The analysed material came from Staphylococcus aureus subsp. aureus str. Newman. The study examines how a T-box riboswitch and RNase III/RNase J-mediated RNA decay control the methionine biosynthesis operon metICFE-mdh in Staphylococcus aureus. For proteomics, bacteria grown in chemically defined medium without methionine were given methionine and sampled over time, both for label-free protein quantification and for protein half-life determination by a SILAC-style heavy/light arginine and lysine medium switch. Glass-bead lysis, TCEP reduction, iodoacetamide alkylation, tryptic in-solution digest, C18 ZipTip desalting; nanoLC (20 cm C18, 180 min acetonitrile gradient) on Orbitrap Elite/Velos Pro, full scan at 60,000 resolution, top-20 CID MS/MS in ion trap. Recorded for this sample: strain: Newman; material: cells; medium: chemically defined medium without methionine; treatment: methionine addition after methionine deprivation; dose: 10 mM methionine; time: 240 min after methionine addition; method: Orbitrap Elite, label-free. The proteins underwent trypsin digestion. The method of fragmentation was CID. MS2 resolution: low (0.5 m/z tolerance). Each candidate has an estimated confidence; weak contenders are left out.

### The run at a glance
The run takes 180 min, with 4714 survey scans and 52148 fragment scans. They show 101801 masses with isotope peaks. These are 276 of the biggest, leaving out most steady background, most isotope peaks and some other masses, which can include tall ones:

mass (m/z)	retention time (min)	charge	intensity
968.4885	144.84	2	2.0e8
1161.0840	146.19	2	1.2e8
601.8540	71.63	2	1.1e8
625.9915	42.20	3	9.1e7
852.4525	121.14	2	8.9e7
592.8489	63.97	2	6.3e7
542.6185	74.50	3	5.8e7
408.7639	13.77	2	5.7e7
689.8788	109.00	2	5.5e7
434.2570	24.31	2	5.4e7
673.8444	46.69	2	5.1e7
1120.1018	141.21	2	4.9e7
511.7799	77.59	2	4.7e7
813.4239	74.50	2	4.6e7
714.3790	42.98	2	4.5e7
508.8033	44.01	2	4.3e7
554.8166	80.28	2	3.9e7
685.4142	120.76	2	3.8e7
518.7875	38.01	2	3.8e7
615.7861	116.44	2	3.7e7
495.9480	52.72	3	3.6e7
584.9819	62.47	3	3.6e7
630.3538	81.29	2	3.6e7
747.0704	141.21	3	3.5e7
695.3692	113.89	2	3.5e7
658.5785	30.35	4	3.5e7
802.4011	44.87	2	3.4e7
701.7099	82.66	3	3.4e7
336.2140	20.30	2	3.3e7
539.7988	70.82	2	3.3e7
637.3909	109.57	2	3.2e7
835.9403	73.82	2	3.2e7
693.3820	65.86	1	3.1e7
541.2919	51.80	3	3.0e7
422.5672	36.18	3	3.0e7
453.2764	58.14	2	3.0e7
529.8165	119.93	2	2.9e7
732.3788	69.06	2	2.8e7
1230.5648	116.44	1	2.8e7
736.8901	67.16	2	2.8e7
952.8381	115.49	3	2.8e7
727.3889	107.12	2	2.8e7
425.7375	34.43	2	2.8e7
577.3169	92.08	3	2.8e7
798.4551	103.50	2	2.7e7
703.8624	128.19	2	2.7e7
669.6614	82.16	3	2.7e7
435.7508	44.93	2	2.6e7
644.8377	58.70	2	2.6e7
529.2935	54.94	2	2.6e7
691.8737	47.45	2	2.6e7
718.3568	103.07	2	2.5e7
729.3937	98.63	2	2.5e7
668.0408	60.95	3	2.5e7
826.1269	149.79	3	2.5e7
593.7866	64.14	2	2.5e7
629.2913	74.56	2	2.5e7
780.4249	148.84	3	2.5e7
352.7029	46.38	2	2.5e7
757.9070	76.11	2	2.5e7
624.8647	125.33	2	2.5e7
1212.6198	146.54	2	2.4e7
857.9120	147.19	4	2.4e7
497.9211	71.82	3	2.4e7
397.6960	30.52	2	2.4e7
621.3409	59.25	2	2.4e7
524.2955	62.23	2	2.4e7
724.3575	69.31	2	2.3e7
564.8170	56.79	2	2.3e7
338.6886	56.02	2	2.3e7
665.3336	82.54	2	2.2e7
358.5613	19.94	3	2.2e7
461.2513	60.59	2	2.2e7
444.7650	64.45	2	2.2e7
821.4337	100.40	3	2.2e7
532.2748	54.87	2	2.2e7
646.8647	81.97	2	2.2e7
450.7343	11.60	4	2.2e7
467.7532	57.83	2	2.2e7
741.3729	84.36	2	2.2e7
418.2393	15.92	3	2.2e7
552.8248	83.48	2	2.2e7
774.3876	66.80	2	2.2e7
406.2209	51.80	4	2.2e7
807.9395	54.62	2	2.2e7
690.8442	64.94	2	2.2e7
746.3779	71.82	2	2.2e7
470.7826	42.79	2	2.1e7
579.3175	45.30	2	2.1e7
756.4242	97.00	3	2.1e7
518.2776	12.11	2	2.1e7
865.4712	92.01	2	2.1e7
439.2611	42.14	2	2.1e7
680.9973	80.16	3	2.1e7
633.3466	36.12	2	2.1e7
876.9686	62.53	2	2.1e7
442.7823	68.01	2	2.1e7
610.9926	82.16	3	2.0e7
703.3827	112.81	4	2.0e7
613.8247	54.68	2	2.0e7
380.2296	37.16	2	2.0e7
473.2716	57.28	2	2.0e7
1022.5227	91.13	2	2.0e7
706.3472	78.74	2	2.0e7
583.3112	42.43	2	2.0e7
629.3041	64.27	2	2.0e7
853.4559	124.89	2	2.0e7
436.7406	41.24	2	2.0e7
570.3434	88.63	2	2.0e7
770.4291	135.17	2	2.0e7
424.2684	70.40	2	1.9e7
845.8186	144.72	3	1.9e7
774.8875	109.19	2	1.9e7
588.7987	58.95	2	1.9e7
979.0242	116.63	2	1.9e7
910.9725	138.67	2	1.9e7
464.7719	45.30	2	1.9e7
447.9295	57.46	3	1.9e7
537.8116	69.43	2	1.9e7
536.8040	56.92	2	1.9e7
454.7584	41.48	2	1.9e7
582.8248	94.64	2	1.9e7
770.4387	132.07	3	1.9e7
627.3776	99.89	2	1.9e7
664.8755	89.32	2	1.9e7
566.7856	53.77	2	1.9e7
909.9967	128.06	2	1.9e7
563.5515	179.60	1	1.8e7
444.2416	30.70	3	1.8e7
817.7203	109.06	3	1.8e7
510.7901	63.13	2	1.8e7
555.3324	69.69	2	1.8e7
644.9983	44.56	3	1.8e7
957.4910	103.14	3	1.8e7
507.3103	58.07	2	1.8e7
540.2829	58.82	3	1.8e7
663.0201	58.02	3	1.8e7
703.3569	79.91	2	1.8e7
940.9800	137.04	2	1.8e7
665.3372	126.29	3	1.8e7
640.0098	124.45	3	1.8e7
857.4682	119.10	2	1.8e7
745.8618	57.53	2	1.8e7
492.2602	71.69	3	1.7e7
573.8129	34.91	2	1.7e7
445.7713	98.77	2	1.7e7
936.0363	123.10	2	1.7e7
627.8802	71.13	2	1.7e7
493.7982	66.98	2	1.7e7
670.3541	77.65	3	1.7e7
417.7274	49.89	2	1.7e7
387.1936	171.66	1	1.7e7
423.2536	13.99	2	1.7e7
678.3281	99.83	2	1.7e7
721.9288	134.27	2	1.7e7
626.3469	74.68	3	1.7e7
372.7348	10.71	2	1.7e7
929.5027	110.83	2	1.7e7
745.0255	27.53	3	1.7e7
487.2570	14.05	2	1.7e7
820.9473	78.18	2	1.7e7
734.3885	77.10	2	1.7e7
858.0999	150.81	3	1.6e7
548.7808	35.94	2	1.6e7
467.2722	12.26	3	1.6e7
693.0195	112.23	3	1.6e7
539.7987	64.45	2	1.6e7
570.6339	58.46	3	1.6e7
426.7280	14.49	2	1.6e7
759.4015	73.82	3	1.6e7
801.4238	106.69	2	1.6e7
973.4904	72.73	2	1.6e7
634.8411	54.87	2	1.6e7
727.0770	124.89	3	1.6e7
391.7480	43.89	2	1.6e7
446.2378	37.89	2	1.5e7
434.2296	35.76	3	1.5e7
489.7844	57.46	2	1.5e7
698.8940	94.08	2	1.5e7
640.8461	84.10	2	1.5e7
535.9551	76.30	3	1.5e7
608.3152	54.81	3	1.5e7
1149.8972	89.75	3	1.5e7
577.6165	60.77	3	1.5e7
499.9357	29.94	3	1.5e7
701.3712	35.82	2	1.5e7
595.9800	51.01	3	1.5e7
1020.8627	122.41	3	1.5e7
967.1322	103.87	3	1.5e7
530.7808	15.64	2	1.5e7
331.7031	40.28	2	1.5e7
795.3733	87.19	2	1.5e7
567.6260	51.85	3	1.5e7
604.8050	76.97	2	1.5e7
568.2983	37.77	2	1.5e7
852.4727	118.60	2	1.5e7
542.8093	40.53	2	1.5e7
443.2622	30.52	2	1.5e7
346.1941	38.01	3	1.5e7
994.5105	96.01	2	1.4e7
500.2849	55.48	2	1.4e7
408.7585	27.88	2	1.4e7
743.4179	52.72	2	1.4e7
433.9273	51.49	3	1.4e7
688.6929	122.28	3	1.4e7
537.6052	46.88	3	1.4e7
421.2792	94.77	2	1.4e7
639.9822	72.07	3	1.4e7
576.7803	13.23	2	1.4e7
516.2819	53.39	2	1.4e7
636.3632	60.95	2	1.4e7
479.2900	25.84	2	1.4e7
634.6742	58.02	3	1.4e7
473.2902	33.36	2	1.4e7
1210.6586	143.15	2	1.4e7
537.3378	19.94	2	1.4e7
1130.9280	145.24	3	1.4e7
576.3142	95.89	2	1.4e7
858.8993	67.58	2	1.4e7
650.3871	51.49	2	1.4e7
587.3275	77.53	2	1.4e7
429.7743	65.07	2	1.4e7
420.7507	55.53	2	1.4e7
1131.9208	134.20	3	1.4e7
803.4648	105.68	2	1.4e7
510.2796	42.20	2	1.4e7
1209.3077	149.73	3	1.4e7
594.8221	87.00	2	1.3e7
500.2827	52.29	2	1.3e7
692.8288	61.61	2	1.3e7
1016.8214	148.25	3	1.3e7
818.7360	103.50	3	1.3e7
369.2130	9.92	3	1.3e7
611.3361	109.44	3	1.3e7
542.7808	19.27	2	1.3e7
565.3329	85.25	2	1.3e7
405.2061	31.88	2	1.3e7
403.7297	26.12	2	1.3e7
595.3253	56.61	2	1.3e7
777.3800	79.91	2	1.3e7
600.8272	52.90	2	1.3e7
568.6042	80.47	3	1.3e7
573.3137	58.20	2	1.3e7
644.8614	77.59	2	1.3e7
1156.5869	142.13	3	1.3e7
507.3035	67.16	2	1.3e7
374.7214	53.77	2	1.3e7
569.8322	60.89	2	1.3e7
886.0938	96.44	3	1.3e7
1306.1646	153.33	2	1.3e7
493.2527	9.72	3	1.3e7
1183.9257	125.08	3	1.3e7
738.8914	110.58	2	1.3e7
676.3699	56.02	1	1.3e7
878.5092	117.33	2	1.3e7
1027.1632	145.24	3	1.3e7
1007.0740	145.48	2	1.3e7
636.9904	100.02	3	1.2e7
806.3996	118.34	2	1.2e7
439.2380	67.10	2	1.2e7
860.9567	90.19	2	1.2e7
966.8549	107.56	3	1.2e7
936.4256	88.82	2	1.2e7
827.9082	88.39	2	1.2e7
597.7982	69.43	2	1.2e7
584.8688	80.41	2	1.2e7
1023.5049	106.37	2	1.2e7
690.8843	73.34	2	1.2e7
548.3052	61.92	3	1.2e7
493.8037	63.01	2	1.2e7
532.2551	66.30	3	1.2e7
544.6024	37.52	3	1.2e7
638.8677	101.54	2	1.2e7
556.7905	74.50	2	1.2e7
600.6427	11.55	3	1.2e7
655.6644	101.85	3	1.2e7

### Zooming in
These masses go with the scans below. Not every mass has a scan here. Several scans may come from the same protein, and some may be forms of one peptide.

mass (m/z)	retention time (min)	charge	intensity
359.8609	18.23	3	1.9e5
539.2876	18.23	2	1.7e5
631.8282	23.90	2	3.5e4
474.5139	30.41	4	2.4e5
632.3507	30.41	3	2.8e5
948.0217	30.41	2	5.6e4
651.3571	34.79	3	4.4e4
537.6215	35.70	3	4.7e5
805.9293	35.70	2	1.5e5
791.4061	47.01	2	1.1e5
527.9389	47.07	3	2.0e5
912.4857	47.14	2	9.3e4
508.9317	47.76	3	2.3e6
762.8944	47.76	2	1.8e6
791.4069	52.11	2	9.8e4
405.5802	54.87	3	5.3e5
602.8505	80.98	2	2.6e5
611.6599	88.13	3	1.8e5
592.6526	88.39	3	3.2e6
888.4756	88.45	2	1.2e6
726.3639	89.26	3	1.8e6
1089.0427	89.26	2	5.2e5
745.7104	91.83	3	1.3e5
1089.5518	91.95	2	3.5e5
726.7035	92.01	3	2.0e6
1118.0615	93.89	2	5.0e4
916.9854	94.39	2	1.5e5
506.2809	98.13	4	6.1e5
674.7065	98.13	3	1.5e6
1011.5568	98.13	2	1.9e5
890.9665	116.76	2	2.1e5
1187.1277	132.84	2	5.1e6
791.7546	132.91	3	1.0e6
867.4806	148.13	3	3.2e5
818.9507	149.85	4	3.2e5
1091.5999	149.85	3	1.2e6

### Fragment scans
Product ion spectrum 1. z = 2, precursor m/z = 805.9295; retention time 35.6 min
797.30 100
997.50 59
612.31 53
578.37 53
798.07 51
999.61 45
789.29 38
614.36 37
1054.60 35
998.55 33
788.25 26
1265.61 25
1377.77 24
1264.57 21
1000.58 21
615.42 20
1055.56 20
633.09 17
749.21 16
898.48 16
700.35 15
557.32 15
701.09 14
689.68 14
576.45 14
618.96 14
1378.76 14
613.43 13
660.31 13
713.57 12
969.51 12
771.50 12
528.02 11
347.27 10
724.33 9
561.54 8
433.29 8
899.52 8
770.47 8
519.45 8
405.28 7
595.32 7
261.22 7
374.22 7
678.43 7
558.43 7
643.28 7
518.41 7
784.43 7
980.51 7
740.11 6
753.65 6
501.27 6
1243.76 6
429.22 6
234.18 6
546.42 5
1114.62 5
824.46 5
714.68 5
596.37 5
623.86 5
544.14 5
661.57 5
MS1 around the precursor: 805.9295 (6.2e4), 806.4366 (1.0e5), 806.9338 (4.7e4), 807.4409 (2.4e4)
Hits:
1. NPREDGTQVGPIISK (0.99)
Fragment annotation: 234.18 = y2+, 347.27 = y3+, 528.02 = b10++, 557.32 = y5+, 558.43 = y5+ isotope, 576.45 = b11++, 595.32 = b5-NH3+, 612.31 = b5+, 613.43 = b5+ isotope, 614.36 = y6+, 633.09 = b12++, 689.68 = b13++, 700.35 = y13++, 713.57 = y7+, 714.68 = y7+ isotope, 740.11 = y14-H2O++, 749.21 = y14++, 770.47 = b7+, 797.30 = parent-H2O++, 824.46 = y8-NH3+, 898.48 = b8+, 899.52 = b8+ isotope, 969.51 = a9+, 980.51 = b9-NH3+, 997.50 = b9+, 998.55 = b9+ isotope, 999.61 = y10+, 1000.58 = y10+ isotope, 1054.60 = b10+, 1055.56 = b10+ isotope, 1114.62 = y11+, 1243.76 = y12+, 1264.57 = b12+, 1377.77 = b13+, 1378.76 = b13+ isotope

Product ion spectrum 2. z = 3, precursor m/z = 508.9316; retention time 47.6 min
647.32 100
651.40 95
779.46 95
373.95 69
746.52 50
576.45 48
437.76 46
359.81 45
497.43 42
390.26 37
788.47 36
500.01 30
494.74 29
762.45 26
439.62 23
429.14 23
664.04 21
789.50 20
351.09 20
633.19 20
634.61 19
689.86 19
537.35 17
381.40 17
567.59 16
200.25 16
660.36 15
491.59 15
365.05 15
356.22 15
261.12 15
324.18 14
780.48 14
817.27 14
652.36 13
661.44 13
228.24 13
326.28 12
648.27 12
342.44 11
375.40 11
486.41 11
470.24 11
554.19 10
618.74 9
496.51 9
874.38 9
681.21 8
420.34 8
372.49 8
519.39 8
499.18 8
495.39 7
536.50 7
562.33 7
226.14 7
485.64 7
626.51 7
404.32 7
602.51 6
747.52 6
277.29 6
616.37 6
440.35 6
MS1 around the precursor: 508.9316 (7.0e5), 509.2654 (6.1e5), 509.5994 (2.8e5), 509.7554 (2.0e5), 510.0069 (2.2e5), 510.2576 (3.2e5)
Hits:
1. KQFDQVQNYINK (0.99)
Fragment annotation: 261.12 = y2+, 324.18 = b5++, 326.28 = y5++, 373.95 = b6++, 390.26 = y6++, 404.32 = b3+, 437.76 = b7++, 494.74 = b8++, 537.35 = y4+, 576.45 = b9++, 647.32 = b5+, 648.27 = b5+ isotope, 651.40 = y5+, 652.36 = y5+ isotope, 689.86 = b11++ or y11-H2O++, 746.52 = b6+, 747.52 = b6+ isotope, 762.45 = y6-NH3+, 779.46 = y6+, 780.48 = y6+ isotope

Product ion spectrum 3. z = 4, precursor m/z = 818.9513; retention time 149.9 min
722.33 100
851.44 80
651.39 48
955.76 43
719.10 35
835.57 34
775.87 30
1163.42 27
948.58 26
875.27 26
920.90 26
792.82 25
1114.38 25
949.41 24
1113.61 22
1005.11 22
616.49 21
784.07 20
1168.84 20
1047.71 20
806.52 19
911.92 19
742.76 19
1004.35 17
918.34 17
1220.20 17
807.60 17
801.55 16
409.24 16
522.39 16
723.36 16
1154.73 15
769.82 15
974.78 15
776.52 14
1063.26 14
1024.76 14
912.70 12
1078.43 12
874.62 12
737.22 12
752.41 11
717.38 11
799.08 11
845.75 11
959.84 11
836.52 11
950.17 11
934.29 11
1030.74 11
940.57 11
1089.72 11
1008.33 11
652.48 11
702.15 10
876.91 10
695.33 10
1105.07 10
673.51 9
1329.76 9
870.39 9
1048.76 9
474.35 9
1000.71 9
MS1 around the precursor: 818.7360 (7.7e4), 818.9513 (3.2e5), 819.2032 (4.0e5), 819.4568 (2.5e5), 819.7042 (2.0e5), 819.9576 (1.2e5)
Hits:
1. LAAAFAAGSPVVLKPSEETPFAAVILAEIFDK (0.99)
Fragment annotation: 409.24 = y3+, 474.35 = b5+, 522.39 = y4+, 616.49 = b7+, 651.39 = y5+, 652.48 = y5+ isotope, 673.51 = b8+, 722.33 = y6+, 723.36 = y6+ isotope, 835.57 = y7+, 836.52 = y7+ isotope, 870.39 = b18++, 920.90 = b19++, 940.57 = y17++, 948.58 = y8+, 1047.71 = y9+, 1048.76 = y9+ isotope, 1078.43 = b22++, 1113.61 = b23++, 1163.42 = b24++, 1168.84 = b13+

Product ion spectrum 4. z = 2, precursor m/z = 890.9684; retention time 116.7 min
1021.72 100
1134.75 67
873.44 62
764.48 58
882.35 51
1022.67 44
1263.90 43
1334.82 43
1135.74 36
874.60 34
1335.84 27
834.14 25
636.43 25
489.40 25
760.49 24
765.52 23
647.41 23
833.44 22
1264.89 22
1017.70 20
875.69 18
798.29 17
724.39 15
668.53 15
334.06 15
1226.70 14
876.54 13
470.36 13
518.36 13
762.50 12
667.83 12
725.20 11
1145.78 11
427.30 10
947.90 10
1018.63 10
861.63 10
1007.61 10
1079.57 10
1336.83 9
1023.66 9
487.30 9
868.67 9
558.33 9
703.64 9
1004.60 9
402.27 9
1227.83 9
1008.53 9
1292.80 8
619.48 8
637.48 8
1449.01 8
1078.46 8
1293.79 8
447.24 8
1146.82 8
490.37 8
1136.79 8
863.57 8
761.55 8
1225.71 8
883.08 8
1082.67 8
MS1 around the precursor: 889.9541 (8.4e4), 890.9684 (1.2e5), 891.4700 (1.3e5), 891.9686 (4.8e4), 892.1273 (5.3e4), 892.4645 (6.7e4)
Hits:
1. DAFLAELKEQFSQVR (0.99)
Fragment annotation: 402.27 = y3+, 447.24 = b4+, 489.40 = y4+, 518.36 = b5+, 619.48 = a6+ or y5-NH3+, 636.43 = y5+, 637.48 = y5+ isotope, 647.41 = b6+, 760.49 = b7+, 761.55 = b7+ isotope, 764.48 = y6+, 765.52 = y6+ isotope, 798.29 = y13++, 882.35 = parent-H2O++, 1004.60 = y8-NH3+, 1017.70 = b9+, 1018.63 = b9+ isotope, 1021.72 = y8+, 1022.67 = y8+ isotope, 1134.75 = y9+, 1135.74 = y9+ isotope, 1145.78 = b10+, 1146.82 = b10+ isotope, 1263.90 = y10+, 1264.89 = y10+ isotope, 1292.80 = b11+, 1293.79 = b11+ isotope, 1334.82 = y11+, 1335.84 = y11+ isotope

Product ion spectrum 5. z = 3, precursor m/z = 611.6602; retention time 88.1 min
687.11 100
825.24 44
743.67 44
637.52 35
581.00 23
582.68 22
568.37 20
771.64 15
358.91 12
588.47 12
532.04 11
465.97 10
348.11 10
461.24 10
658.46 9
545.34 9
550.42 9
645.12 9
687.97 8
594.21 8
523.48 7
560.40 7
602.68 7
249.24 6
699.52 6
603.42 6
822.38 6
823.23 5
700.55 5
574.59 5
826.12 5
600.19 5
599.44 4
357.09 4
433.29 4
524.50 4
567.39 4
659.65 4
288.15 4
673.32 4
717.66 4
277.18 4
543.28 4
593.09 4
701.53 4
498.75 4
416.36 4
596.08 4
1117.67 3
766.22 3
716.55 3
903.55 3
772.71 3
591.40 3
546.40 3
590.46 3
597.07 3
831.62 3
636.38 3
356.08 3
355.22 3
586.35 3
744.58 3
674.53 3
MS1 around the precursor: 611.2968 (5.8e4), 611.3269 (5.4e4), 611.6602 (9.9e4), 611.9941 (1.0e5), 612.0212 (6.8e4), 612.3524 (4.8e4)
Hits:
1. SPYIVLDDVDIK(+57.02)EAAK (0.50)
2. SPYIVLDDVDIKE(+57.02)AAK (0.20)
Fragment annotation for the first candidate: 348.11 = b3+, 358.91 = y6++, 461.24 = b4+, 465.97 = y8++, 523.48 = y9++, 550.42 = b10-H2O++ or y14+++, 560.40 = b5+, 581.00 = y10++, 582.68 = y15+++, 586.35 = y5-NH3+, 603.42 = y5+, 637.52 = y11++, 673.32 = b6+, 687.11 = y12++, 716.55 = y6+, 743.67 = y13++, 825.24 = y14++, 903.55 = b8+, 1117.67 = b10+

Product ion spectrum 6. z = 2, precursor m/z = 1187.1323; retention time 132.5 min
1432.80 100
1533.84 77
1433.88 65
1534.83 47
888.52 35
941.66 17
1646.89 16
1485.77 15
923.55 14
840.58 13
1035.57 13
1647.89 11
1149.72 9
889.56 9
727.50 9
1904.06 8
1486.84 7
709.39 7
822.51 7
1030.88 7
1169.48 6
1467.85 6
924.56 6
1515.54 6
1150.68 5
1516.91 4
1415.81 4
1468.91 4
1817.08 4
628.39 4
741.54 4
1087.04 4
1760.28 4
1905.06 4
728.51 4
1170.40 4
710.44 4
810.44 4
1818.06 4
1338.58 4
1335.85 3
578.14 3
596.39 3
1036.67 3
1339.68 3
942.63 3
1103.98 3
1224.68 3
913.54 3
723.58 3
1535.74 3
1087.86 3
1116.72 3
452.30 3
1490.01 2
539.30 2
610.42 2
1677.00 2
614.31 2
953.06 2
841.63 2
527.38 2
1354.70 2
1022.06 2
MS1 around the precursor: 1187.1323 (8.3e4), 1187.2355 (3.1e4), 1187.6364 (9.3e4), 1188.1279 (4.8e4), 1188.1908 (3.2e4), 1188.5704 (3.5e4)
Hits:
1. EAIGVSGLITPWNFPTNQTSLK (0.99)
Fragment annotation: 452.30 = b5-H2O+, 539.30 = b6-H2O+, 596.39 = b7-H2O+, 614.31 = b7+, 709.39 = b8-H2O+, 727.50 = b8+, 728.51 = b8+ isotope, 822.51 = b9-H2O+, 840.58 = b9+, 841.63 = b9+ isotope, 888.52 = y8+, 889.56 = y8+ isotope, 913.54 = a10+, 923.55 = b10-H2O+, 941.66 = b10+, 942.63 = b10+ isotope, 1035.57 = y9+, 1036.67 = y9+ isotope, 1149.72 = y10+, 1150.68 = y10+ isotope, 1224.68 = b12+, 1335.85 = y11+, 1415.81 = y12-NH3+, 1432.80 = y12+, 1433.88 = y12+ isotope, 1467.85 = b14-H2O+, 1485.77 = b14+, 1486.84 = b14+ isotope, 1516.91 = y13-NH3+, 1533.84 = y13+, 1534.83 = y13+ isotope, 1646.89 = y14+, 1647.89 = y14+ isotope, 1817.08 = y16+, 1818.06 = y16+ isotope, 1904.06 = y17+, 1905.06 = y17+ isotope

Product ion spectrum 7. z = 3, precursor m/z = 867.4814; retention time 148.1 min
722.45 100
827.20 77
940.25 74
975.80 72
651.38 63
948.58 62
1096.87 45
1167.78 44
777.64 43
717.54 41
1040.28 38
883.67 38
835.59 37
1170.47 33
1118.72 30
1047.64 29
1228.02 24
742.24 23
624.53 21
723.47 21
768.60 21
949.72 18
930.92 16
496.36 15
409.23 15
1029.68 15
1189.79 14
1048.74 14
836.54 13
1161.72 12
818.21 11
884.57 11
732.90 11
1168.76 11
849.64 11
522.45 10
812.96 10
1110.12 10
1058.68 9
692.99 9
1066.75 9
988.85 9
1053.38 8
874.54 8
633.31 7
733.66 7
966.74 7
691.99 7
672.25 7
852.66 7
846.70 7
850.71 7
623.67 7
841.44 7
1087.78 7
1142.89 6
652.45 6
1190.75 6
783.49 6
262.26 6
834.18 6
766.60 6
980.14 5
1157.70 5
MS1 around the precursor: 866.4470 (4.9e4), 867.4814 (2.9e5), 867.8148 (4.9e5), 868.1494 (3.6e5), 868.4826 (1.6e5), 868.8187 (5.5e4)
Relative to scan 3, this peptide measures about 672.35 Da lighter. Shared peaks include that scan's y3+, y4+, y5+, y6+, y7+, y8+ and y9+. Moved by the same mass, divided by the ion's charge: that scan's b13+ to 496.36 (b5+ here), b22++ to 742.24 (b14++ here), b23++ to 777.64 (b15++ here), b24++ to 827.20 (b16++ here).
Hits:
1. SPVVLKPSEETPFAAVILAEIFDK (0.99)
Fragment annotation: 262.26 = y2+, 409.23 = y3+, 496.36 = b5+, 522.45 = y4+, 624.53 = b6+, 651.38 = y5+, 652.45 = y5+ isotope, 717.54 = y13++, 722.45 = y6+, 723.47 = y6+ isotope, 732.90 = b14-H2O++, 742.24 = b14++, 777.64 = b15++, 818.21 = b16-H2O++, 827.20 = b16++, 835.59 = y7+, 836.54 = y7+ isotope, 874.54 = b17-H2O++, 883.67 = b17++, 940.25 = b18++, 948.58 = y8+, 949.72 = y8+ isotope, 966.74 = b19-H2O++, 975.80 = b19++, 980.14 = y18-H2O++, 1029.68 = y9-H2O+, 1040.28 = b20++, 1047.64 = y9+, 1048.74 = y9+ isotope, 1053.38 = y19++, 1066.75 = b10+, 1087.78 = b21-H2O++, 1096.87 = b21++, 1118.72 = y10+, 1167.78 = b11+, 1168.76 = b11+ isotope, 1170.47 = b22++, 1189.79 = y11+, 1190.75 = y11+ isotope, 1228.02 = b23++

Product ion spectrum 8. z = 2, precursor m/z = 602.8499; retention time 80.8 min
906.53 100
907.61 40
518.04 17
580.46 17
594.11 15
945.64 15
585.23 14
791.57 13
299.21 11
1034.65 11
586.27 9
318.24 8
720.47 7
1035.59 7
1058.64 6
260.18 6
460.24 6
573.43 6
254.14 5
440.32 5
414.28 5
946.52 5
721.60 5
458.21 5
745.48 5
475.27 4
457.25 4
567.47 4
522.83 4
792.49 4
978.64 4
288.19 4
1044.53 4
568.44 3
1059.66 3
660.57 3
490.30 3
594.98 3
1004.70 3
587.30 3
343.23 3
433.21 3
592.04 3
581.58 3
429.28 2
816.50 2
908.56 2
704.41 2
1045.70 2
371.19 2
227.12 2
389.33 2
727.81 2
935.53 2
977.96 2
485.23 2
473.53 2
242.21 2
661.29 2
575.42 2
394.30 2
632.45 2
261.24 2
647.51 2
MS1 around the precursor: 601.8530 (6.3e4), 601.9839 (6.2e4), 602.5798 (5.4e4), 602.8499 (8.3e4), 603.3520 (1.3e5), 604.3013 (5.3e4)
Hits:
1. (+57.02)-IKDAFLAELK (0.85)
Fragment annotation: 242.21 = y2-H2O+, 260.18 = y2+, 299.21 = b2+, 389.33 = y3+, 414.28 = b3+, 457.25 = a4+, 460.24 = y4+, 485.23 = b4+, 518.04 = y9++, 573.43 = y5+, 594.11 = parent-H2O++, 632.45 = b5+, 720.47 = y6+, 745.48 = b6+, 791.57 = y7+, 792.49 = y7+ isotope, 816.50 = b7+, 906.53 = y8+, 907.61 = y8+ isotope, 945.64 = b8+, 946.52 = b8+ isotope, 1034.65 = y9+, 1035.59 = y9+ isotope, 1058.64 = b9+, 1059.66 = b9+ isotope

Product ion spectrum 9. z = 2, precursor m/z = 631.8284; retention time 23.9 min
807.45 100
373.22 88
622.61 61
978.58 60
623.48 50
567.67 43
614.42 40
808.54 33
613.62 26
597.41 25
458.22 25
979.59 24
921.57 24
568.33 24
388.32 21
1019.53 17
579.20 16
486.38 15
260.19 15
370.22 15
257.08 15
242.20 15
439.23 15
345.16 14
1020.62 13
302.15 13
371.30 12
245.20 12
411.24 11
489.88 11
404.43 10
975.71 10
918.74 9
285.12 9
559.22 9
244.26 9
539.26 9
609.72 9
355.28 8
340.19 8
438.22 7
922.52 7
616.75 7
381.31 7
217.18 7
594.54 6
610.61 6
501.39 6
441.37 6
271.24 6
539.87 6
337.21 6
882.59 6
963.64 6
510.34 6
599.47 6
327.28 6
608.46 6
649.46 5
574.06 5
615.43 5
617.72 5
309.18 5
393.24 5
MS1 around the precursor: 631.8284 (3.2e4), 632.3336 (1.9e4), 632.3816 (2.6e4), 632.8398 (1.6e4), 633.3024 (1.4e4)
Hits:
1. GAGVGNPLSEHPK (0.99)
Fragment annotation: 244.26 = y2+, 285.12 = b4+, 381.31 = y3+, 404.43 = y7++, 438.22 = b6-H2O+, 439.23 = b6-NH3+, 489.88 = y9++, 510.34 = y4+, 539.26 = y10++, 567.67 = y11++, 597.41 = y5+, 622.61 = parent-H2O++, 649.46 = b8-NH3+, 807.45 = y7+, 808.54 = y7+ isotope, 882.59 = b10+, 921.57 = y8+, 922.52 = y8+ isotope, 978.58 = y9+, 979.59 = y9+ isotope, 1019.53 = b11+, 1020.62 = b11+ isotope

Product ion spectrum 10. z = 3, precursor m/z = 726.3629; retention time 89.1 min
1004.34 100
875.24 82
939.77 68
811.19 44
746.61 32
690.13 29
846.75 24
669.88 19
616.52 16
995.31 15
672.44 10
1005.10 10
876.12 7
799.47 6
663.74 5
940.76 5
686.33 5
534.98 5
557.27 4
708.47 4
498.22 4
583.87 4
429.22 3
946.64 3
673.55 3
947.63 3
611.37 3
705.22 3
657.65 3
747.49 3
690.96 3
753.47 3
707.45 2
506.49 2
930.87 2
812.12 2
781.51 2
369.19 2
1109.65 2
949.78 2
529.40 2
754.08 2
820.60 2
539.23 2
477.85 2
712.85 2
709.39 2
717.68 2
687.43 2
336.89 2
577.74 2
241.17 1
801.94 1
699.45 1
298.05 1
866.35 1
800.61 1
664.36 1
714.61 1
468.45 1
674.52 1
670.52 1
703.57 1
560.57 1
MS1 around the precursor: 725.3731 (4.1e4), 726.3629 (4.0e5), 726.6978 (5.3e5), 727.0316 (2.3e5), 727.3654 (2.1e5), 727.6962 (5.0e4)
Hits:
1. GIEEGAELFYGGPGKPEGLEK (0.99)
Fragment annotation: 429.22 = b4+, 506.49 = y10++, 557.27 = b6+, 616.52 = y12++, 669.88 = y19+++, 672.44 = y6+, 673.55 = y6+ isotope, 686.33 = b7+, 687.43 = b7+ isotope, 690.13 = y13++, 746.61 = y14++, 753.47 = b15++, 781.51 = b8-H2O+, 799.47 = b8+, 800.61 = b8+ isotope, 811.19 = y15++, 846.75 = y16++, 875.24 = y17++, 939.77 = y18++, 946.64 = b9+, 995.31 = y19-H2O++, 1004.34 = y19++, 1109.65 = b10+

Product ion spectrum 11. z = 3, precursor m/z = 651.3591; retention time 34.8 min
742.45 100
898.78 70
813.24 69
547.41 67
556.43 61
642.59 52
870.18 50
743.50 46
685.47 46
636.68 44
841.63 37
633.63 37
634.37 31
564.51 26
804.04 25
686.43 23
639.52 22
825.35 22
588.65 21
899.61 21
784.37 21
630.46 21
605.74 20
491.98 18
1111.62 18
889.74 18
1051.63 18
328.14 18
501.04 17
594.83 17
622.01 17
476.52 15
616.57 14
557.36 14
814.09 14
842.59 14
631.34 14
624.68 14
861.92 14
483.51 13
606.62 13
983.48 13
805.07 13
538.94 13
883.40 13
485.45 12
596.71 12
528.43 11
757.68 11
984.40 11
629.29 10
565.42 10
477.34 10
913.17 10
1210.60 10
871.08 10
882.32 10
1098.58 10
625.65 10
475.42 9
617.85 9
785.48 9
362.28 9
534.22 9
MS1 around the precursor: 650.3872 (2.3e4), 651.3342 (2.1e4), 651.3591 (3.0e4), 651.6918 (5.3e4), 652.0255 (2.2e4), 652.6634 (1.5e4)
Hits:
1. (+57.02)-VGNPREDGTQVGPIISKK (0.85)
Fragment annotation: 328.14 = b3+, 362.28 = y3+, 475.42 = y4+, 485.45 = y9++, 547.41 = b10-H2O++, 556.43 = b10++, 564.51 = y11++, 605.74 = b11++, 622.01 = y12++, 634.37 = b12++, 685.47 = y6+, 742.45 = y7+, 743.50 = y7+ isotope, 813.24 = y15++, 825.35 = b7+, 841.63 = y8+, 842.59 = y8+ isotope, 870.18 = y16++, 882.32 = b8+, 898.78 = y17++, 983.48 = b9+, 1111.62 = b10+, 1210.60 = b11+

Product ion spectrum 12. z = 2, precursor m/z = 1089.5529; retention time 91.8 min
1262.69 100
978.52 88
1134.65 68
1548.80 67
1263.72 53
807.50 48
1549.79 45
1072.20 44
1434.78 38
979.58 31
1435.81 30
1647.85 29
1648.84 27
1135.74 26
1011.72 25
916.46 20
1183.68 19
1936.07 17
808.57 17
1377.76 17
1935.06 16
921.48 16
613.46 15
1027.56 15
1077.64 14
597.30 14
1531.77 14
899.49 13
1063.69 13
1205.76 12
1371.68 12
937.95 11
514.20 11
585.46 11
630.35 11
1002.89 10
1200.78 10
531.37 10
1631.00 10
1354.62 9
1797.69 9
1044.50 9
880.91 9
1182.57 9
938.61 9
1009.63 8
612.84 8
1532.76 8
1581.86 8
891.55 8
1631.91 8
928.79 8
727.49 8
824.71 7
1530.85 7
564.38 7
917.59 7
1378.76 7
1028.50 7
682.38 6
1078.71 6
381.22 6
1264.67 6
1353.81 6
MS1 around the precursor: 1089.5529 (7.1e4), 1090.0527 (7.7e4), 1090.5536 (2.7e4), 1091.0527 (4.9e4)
Against scan 9, this peptide measures about 915.45 Da heavier. Recurring here: that scan's y3+, y5+, y7+, y8+ and y9+. Shifted by that mass: that scan's b4+ to 1200.78 (b13+ here), b11+ to 1935.06 (b20+ here).
Hits:
1. GVFNLVNGDGAGVGNPLSEHPK (0.99)
Fragment annotation: 381.22 = y3+, 514.20 = b5-NH3+, 531.37 = b5+, 597.30 = y5+, 613.46 = b6-NH3+, 630.35 = b6+, 727.49 = b7-NH3+, 807.50 = y7+, 808.57 = y7+ isotope, 824.71 = y17++, 880.91 = y18++, 899.49 = b9-NH3+, 916.46 = b9+, 917.59 = b9+ isotope, 921.48 = y8+, 937.95 = y19++, 978.52 = y9+, 979.58 = y9+ isotope, 1011.72 = y20++, 1027.56 = b11-NH3+, 1028.50 = b11-NH3+ isotope, 1044.50 = b11+, 1077.64 = y10+, 1078.71 = y10+ isotope, 1134.65 = y11+, 1135.74 = y11+ isotope, 1182.57 = b13-H2O+, 1183.68 = b13-NH3+, 1200.78 = b13+, 1205.76 = y12+, 1262.69 = y13+, 1263.72 = y13+ isotope, 1353.81 = b15-H2O+, 1354.62 = b15-NH3+, 1371.68 = b15+, 1377.76 = y14+, 1378.76 = y14+ isotope, 1434.78 = y15+, 1435.81 = y15+ isotope, 1530.85 = y16-H2O+, 1531.77 = y16-NH3+, 1532.76 = y16-NH3+ isotope, 1548.80 = y16+, 1549.79 = y16+ isotope, 1581.86 = b17+, 1647.85 = y17+, 1648.84 = y17+ isotope, 1935.06 = b20+, 1936.07 = b20+ isotope

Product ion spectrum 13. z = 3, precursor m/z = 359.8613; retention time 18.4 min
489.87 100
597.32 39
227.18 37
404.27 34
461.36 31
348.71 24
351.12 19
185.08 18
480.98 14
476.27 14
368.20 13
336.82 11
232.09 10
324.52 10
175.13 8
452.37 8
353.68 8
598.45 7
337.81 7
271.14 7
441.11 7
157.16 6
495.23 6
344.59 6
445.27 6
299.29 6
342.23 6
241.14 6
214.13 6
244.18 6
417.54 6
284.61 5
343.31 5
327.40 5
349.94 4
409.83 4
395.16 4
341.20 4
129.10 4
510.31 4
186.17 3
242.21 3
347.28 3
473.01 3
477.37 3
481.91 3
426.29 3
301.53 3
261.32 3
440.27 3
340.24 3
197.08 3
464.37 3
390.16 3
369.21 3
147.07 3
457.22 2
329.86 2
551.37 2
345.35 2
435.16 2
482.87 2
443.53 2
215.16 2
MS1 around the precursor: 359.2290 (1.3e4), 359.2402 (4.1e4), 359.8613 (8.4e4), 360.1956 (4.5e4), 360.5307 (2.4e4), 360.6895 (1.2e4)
Against scan 9, this peptide measures about 185.08 Da lighter. The peaks in common include that scan's y2+, y4+, y5+, y7++ and y9++.
Hits:
1. VGNPLSEHPK (0.99)
Fragment annotation: 147.07 = y1+, 157.16 = b2+, 227.18 = y2-NH3+, 244.18 = y2+, 271.14 = b3+, 351.12 = b4-NH3+, 368.20 = b4+, 369.21 = b4+ isotope, 404.27 = y7++, 452.37 = y8-H2O++, 461.36 = y8++, 480.98 = y9-H2O++, 489.87 = y9++, 510.31 = y4+, 597.32 = y5+, 598.45 = y5+ isotope

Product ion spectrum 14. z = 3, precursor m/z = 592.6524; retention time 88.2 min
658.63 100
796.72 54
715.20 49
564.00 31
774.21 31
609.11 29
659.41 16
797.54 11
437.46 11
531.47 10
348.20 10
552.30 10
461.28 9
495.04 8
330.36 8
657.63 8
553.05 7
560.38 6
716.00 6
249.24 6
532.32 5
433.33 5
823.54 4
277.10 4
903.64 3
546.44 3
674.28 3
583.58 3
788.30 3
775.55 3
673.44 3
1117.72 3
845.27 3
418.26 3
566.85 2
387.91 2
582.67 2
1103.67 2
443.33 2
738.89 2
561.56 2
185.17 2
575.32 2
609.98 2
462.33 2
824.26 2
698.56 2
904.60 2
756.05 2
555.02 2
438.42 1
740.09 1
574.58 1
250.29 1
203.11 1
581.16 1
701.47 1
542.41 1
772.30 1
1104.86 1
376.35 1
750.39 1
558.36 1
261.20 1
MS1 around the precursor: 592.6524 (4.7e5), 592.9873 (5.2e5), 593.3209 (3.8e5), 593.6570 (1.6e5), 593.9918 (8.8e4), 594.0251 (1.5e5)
Hits:
1. SPYIVLDDVDIKEAAK (0.99)
Fragment annotation: 185.17 = b2+, 348.20 = b3+, 387.91 = y7++, 418.26 = y4+, 437.46 = y8++, 461.28 = b4+, 462.33 = b4+ isotope, 495.04 = y9++, 531.47 = y14+++, 546.44 = y5+, 552.30 = y10++, 560.38 = b5+, 561.56 = b5+ isotope, 564.00 = y15+++, 609.11 = y11++, 658.63 = y12++, 659.41 = y6+, 673.44 = b6+, 715.20 = y13++, 796.72 = y14++, 845.27 = y15++, 1103.67 = y10+, 1104.86 = y10+ isotope, 1117.72 = b10+

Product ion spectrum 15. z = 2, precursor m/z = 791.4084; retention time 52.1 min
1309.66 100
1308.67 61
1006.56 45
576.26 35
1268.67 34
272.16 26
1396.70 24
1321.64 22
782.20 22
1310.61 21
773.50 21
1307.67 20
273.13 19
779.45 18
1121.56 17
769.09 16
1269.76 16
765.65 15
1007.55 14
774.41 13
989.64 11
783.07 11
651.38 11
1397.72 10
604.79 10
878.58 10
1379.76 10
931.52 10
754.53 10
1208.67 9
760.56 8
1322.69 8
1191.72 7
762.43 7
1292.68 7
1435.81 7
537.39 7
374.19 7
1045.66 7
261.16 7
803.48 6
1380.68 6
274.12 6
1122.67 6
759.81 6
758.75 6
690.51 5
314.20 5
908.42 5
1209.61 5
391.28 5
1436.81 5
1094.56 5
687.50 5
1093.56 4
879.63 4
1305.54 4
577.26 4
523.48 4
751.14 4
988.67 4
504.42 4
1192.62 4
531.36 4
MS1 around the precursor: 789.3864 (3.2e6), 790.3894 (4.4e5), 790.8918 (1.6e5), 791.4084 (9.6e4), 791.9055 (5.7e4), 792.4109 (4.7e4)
Relative to scan 2, the neutral mass is about 57.03 Da heavier. The peaks in common include that scan's y2+, y4+, y5+ and y6+. Shifted by that mass, divided by the ion's charge: that scan's b6+ to 803.48, b9++ to 604.79.
Hits:
1. (+57.02)-KQFDQVQNYINK (0.65)
2. K(+57.02)QFDQVQNYINK (0.25)
Fragment annotation for the first candidate: 261.16 = y2+, 314.20 = b2+, 374.19 = y3+, 537.39 = y4+, 576.26 = b4+, 577.26 = b4+ isotope, 604.79 = b9++, 651.38 = y5+, 762.43 = y6-NH3+, 779.45 = y6+, 782.20 = parent-H2O++, 803.48 = b6+, 878.58 = y7+, 879.63 = y7+ isotope, 931.52 = b7+, 1006.56 = y8+, 1007.55 = y8+ isotope, 1045.66 = b8+, 1121.56 = y9+, 1122.67 = y9+ isotope, 1208.67 = b9+, 1209.61 = b9+ isotope, 1268.67 = y10+, 1269.76 = y10+ isotope, 1321.64 = b10+, 1322.69 = b10+ isotope, 1379.76 = y11-NH3+, 1380.68 = y11-NH3+ isotope, 1396.70 = y11+, 1397.72 = y11+ isotope, 1435.81 = b11+, 1436.81 = b11+ isotope

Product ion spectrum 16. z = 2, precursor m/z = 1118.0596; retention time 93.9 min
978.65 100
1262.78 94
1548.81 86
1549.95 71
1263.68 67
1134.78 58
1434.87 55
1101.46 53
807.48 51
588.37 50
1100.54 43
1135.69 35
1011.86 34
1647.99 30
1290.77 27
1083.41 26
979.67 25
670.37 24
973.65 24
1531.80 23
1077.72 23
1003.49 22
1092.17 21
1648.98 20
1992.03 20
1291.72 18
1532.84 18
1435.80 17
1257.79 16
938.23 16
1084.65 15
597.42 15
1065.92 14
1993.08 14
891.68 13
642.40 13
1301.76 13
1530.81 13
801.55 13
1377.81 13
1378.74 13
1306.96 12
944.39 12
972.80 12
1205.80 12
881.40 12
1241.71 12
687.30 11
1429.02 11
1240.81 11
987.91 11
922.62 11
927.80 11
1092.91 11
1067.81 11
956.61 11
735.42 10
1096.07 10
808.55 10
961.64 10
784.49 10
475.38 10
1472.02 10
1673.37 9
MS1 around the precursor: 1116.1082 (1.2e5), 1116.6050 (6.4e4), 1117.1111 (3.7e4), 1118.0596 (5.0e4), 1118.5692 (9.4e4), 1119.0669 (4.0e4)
Compared with scan 12, the neutral mass is about 57.01 Da heavier. Shared peaks include that scan's y13+, y14+, y15+, y16+, y17+, y18++, y19++ and y20++. Shifted by that mass: scan 12's b5+ to 588.37, b6+ to 687.30, b9+ to 973.65, b11+ to 1101.46, b13+ to 1257.79.
Hits:
1. (+57.02)-GVFNLVNGDGAGVGNPLSEHPK (0.60)
Fragment annotation: 475.38 = b4+, 588.37 = b5+, 597.42 = y5+, 670.37 = b6-NH3+, 687.30 = b6+, 784.49 = b7-NH3+, 801.55 = b7+, 807.48 = y7+, 808.55 = y7+ isotope, 881.40 = y18++, 938.23 = y19++, 956.61 = b9-NH3+, 961.64 = y9-NH3+, 973.65 = b9+, 978.65 = y9+, 979.67 = y9+ isotope, 1011.86 = y20++, 1077.72 = y10+, 1101.46 = b11+, 1134.78 = y11+, 1135.69 = y11+ isotope, 1205.80 = y12+, 1240.81 = b13-NH3+, 1257.79 = b13+, 1262.78 = y13+, 1263.68 = y13+ isotope, 1377.81 = y14+, 1378.74 = y14+ isotope, 1429.02 = b15+, 1434.87 = y15+, 1435.80 = y15+ isotope, 1530.81 = y16-H2O+, 1531.80 = y16-NH3+, 1532.84 = y16-NH3+ isotope, 1548.81 = y16+, 1549.95 = y16+ isotope, 1647.99 = y17+, 1648.98 = y17+ isotope, 1992.03 = b20+, 1993.08 = b20+ isotope

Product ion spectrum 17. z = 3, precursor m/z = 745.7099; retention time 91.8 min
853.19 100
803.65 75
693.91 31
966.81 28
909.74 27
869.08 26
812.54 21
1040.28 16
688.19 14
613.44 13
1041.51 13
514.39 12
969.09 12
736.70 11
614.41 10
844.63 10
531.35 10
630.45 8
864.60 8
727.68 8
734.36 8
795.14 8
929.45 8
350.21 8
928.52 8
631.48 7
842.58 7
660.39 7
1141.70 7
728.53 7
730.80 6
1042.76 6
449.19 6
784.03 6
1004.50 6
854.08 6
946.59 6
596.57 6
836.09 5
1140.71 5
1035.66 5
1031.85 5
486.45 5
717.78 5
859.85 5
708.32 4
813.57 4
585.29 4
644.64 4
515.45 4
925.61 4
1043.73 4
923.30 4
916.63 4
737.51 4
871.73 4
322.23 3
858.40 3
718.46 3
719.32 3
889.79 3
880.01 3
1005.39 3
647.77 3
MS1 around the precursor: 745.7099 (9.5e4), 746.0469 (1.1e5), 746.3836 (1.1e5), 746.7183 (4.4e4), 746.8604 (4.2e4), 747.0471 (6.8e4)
Against scan 12, this peptide measures about 57.02 Da heavier. The peaks in common include that scan's b5+, b6+ and b9+. Moved by the same mass, divided by the ion's charge: scan 12's y7+ to 864.60, y9+ to 1035.66, y17++ to 853.19, y18++ to 909.74, y19++ to 966.81.
Hits:
1. GVFNLVNGDGAGVGNPLSEH(+57.02)PK (0.55)
2. GVFNLVNGDGAGVGNPLSE(+57.02)HPK (0.15)
Fragment annotation for the first candidate: 531.35 = b5+, 596.57 = y11++, 613.44 = b6-NH3+, 630.45 = b6+, 660.39 = y13++, 693.91 = y20+++, 803.65 = y16++, 853.19 = y17++, 864.60 = y7+, 909.74 = y18++, 916.63 = b9+, 966.81 = y19++, 1035.66 = y9+, 1040.28 = y20++

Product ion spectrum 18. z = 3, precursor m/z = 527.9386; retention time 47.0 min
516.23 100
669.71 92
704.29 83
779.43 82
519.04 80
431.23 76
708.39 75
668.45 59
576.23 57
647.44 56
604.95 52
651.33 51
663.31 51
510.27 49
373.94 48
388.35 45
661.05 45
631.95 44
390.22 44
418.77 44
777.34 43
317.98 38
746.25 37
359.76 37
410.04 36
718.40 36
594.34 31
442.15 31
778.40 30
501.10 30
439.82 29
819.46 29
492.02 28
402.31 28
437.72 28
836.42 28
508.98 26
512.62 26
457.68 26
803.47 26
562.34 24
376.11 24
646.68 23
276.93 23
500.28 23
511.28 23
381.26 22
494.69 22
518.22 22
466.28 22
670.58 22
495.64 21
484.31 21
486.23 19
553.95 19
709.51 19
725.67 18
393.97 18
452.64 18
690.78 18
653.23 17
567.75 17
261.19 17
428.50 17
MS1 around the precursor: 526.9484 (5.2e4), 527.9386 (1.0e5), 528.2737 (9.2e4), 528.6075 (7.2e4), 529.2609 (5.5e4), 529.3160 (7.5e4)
Hits: no confident match

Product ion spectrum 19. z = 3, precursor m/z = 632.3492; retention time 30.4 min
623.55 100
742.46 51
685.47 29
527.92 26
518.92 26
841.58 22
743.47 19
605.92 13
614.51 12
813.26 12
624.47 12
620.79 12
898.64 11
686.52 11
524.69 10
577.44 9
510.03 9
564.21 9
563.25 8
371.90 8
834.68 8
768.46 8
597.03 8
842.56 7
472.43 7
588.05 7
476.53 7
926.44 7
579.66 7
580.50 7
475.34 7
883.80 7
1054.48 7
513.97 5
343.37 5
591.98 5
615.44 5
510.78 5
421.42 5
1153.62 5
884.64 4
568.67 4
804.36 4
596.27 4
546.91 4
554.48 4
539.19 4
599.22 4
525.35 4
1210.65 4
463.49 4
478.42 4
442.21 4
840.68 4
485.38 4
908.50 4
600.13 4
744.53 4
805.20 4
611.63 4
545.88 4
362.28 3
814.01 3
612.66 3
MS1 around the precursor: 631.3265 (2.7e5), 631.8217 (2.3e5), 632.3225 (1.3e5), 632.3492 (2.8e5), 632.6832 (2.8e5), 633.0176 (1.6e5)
Against scan 11, the neutral mass is about 57.03 Da lighter. Recurring here: scan 11's y4+, y6+, y7+, y8+, y9++, y11++, y15++ and y17++. Moved by the same mass, divided by the ion's charge: scan 11's b7+ to 768.46, b9+ to 926.44, b10+ to 1054.48, b10++ to 527.92, b11+ to 1153.62.
Hits:
1. VGNPREDGTQVGPIISKK (0.99)
Fragment annotation: 362.28 = y3+, 371.90 = y7++, 475.34 = y4+, 485.38 = y9++, 510.03 = y14+++, 518.92 = b10-H2O++, 527.92 = b10++, 564.21 = y11++, 577.44 = b11++, 605.92 = b12++, 685.47 = y6+, 742.46 = y7+, 743.47 = y7+ isotope, 768.46 = b7+, 813.26 = y15++, 841.58 = y8+, 842.56 = y8+ isotope, 898.64 = y17++, 908.50 = b9-H2O+, 926.44 = b9+, 1054.48 = b10+, 1153.62 = b11+, 1210.65 = b12+

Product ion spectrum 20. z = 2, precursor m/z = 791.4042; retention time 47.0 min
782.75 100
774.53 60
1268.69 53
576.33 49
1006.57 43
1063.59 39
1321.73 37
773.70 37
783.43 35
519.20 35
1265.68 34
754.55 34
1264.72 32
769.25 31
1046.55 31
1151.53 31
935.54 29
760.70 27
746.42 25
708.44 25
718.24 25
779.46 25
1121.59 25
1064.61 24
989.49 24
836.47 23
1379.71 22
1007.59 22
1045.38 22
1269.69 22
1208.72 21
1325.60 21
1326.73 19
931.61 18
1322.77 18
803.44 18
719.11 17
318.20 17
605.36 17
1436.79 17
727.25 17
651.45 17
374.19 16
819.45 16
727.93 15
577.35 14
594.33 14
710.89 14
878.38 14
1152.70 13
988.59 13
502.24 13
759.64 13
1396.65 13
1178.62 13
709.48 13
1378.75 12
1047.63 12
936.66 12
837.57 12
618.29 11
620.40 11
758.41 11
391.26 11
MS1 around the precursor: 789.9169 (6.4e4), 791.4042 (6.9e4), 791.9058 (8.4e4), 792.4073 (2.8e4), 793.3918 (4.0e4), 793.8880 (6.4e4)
Hits: unidentified

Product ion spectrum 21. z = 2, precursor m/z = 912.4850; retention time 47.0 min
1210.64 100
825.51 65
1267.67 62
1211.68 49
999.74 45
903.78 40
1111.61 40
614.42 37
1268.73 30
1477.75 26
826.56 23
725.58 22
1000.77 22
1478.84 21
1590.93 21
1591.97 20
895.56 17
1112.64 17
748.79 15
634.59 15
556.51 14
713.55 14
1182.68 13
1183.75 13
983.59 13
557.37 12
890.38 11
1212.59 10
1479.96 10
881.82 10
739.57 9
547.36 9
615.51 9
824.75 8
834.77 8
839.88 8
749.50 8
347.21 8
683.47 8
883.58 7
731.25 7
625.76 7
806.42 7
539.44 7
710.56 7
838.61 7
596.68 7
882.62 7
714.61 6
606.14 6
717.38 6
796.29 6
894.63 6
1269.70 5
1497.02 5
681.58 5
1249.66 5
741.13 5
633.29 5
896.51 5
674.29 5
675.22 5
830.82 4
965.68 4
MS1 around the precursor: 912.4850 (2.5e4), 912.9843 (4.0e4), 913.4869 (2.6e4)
Against scan 11, this peptide measures about 128.10 Da lighter. The peaks in common include that scan's b7+, b9+, b10+, b10++, b11+ and b12++. Shifted by that mass, divided by the ion's charge: that scan's y4+ to 347.21 (y3+ here), y7+ to 614.42 (y6+ here), y8+ to 713.55 (y7+ here), y17++ to 834.77 (y16++ here).
Hits:
1. (+57.02)-VGNPREDGTQVGPIISK (0.80)
Fragment annotation: 347.21 = y3+, 539.44 = y5-H2O+, 556.51 = b10++, 614.42 = y6+, 615.51 = y6+ isotope, 634.59 = b12++, 710.56 = b6+, 713.55 = y7+, 714.61 = y7+ isotope, 739.57 = b14++, 825.51 = b7+, 826.56 = b7+ isotope, 834.77 = y16++, 903.78 = parent-H2O++, 965.68 = b9-H2O+, 983.59 = b9+, 999.74 = y10+, 1000.77 = y10+ isotope, 1111.61 = b10+, 1112.64 = b10+ isotope, 1182.68 = a11+, 1210.64 = b11+, 1211.68 = b11+ isotope, 1249.66 = b12-H2O+, 1267.67 = b12+, 1268.73 = b12+ isotope, 1477.75 = b14+, 1497.02 = y14+, 1590.93 = b15+, 1591.97 = b15+ isotope

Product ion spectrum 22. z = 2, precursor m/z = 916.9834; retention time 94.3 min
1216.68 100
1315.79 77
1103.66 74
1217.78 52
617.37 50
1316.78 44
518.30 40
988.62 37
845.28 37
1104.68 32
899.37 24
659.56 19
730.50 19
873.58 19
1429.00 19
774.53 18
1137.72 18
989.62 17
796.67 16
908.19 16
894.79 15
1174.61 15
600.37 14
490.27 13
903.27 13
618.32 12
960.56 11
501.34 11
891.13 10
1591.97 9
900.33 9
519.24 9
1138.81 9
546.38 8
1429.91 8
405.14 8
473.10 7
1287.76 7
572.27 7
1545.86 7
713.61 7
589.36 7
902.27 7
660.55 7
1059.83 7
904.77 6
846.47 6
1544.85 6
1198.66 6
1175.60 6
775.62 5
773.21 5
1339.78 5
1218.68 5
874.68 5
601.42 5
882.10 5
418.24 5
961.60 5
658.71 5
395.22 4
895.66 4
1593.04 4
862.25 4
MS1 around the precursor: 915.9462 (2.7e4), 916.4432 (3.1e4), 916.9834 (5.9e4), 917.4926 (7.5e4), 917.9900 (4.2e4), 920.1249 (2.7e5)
Against scan 14, the neutral mass is about 57.02 Da heavier. The peaks in common include that scan's y4+, y5+, y6+, y10+, y14++ and y15++. Moved by the same mass: scan 14's b3+ to 405.14, b4+ to 518.30, b5+ to 617.37, b6+ to 730.50, b10+ to 1174.61.
Hits:
1. (+57.02)-SPYIVLDDVDIKEAAK (0.70)
Fragment annotation: 405.14 = b3+, 418.24 = y4+, 490.27 = a4+, 501.34 = b4-NH3+, 518.30 = b4+, 519.24 = b4+ isotope, 546.38 = y5+, 589.36 = a5+, 617.37 = b5+, 618.32 = b5+ isotope, 659.56 = y6+, 660.55 = y6+ isotope, 730.50 = b6+, 774.53 = y7+, 775.62 = y7+ isotope, 796.67 = y14++, 845.28 = y15++, 873.58 = y8+, 874.68 = y8+ isotope, 908.19 = parent-H2O++, 960.56 = b8+, 961.60 = b8+ isotope, 988.62 = y9+, 989.62 = y9+ isotope, 1103.66 = y10+, 1104.68 = y10+ isotope, 1174.61 = b10+, 1175.60 = b10+ isotope, 1198.66 = y11-H2O+, 1216.68 = y11+, 1217.78 = y11+ isotope, 1287.76 = b11+, 1315.79 = y12+, 1316.78 = y12+ isotope, 1429.00 = y13+, 1429.91 = y13+ isotope, 1544.85 = b13+, 1545.86 = b13+ isotope, 1591.97 = y14+, 1593.04 = y14+ isotope

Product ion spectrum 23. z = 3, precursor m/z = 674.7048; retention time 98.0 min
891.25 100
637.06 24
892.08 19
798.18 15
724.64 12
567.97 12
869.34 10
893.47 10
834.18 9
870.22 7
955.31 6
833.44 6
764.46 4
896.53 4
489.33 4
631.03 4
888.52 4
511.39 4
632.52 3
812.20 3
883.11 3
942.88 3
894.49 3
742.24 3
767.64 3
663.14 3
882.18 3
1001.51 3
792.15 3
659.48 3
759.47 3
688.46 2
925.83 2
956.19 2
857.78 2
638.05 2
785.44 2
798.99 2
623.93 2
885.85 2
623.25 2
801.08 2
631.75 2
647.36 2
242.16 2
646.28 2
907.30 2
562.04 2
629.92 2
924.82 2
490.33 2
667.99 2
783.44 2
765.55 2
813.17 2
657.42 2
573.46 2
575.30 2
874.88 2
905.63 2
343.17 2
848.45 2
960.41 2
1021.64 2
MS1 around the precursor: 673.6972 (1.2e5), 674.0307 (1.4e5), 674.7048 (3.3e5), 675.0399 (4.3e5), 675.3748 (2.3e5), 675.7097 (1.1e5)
Compared with scan 4, this peptide measures about 241.17 Da heavier. Shared peaks include that scan's y4+, y6+ and y13++. Shifted by that mass: that scan's b4+ to 688.46 (b6+ here), b5+ to 759.47 (b7+ here), b6+ to 888.52 (b8+ here), b7+ to 1001.51 (b9+ here).
Hits:
1. IKDAFLAELKEQFSQVR (0.99)
Fragment annotation: 489.33 = y4+, 490.33 = y4+ isotope, 511.39 = y8++, 567.97 = y9++, 632.52 = y10++, 637.06 = y16+++, 688.46 = b6+, 724.64 = y12++, 759.47 = b7+, 764.46 = y6+, 765.55 = y6+ isotope, 767.64 = b13++, 798.18 = y13++, 833.44 = y14++, 888.52 = b8+, 891.25 = y15++, 893.47 = y7+, 894.49 = y7+ isotope, 955.31 = y16++, 1001.51 = b9+

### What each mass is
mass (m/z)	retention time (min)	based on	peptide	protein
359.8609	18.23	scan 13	VGNPLSEHPK	SAV2122
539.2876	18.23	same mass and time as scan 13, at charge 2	VGNPLSEHPK	SAV2122
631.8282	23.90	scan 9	GAGVGNPLSEHPK	SAV2122
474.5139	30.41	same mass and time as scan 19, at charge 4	VGNPREDGTQVGPIISKK	SAV2122
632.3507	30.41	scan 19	VGNPREDGTQVGPIISKK	SAV2122
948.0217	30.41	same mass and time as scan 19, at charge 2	VGNPREDGTQVGPIISKK	SAV2122
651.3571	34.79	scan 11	(+57.02)-VGNPREDGTQVGPIISKK	SAV2122
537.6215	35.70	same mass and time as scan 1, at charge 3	NPREDGTQVGPIISK	SAV2122
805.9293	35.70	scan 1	NPREDGTQVGPIISK	SAV2122
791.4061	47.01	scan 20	unassigned	-
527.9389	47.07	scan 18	unassigned	-
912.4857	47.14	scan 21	(+57.02)-VGNPREDGTQVGPIISK (uncertain)	SAV2122, if the peptide is right
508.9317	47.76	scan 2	KQFDQVQNYINK	SAV2122
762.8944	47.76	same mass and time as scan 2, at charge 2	KQFDQVQNYINK	SAV2122
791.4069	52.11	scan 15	(+57.02)-KQFDQVQNYINK (site uncertain)	SAV2122
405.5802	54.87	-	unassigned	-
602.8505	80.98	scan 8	(+57.02)-IKDAFLAELK	SAV2122
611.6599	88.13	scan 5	SPYIVLDDVDIK(+57.02)EAAK (only a guess)	SAV2122, if the peptide is right
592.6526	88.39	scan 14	SPYIVLDDVDIKEAAK	SAV2122
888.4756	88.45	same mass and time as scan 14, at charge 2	SPYIVLDDVDIKEAAK	SAV2122
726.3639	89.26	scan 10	GIEEGAELFYGGPGKPEGLEK	SAV2122
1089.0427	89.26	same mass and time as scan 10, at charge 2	GIEEGAELFYGGPGKPEGLEK	SAV2122
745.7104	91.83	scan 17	GVFNLVNGDGAGVGNPLSEH(+57.02)PK (uncertain)	SAV2122, if the peptide is right
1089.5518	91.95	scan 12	GVFNLVNGDGAGVGNPLSEHPK	SAV2122
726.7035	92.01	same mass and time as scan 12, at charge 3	GVFNLVNGDGAGVGNPLSEHPK	SAV2122
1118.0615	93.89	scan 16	(+57.02)-GVFNLVNGDGAGVGNPLSEHPK (uncertain)	SAV2122, if the peptide is right
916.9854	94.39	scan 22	(+57.02)-SPYIVLDDVDIKEAAK (uncertain)	SAV2122, if the peptide is right
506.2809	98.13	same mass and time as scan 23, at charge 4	IKDAFLAELKEQFSQVR	SAV2122
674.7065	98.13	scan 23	IKDAFLAELKEQFSQVR	SAV2122
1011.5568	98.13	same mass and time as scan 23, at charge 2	IKDAFLAELKEQFSQVR	SAV2122
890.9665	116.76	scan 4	DAFLAELKEQFSQVR	SAV2122
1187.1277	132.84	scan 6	EAIGVSGLITPWNFPTNQTSLK	SAV2122
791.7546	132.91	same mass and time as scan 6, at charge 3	EAIGVSGLITPWNFPTNQTSLK	SAV2122
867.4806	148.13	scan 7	SPVVLKPSEETPFAAVILAEIFDK	SAV2122
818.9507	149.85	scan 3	LAAAFAAGSPVVLKPSEETPFAAVILAEIFDK	SAV2122
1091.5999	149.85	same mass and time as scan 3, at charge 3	LAAAFAAGSPVVLKPSEETPFAAVILAEIFDK	SAV2122

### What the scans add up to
- Scans 1, 2, 3, 4, 6, 7, 8, 9, 10, 11, 12, 13, 14, 15, 19 and 23: 14 peptides of Putative aldehyde dehydrogenase (SAV2122, Q99SD6). These scans cover residues 135-188, 194-215, 250-265 and 291-357 of its 475 residues. Scans 5, 16, 17, 21 and 22 may belong here too.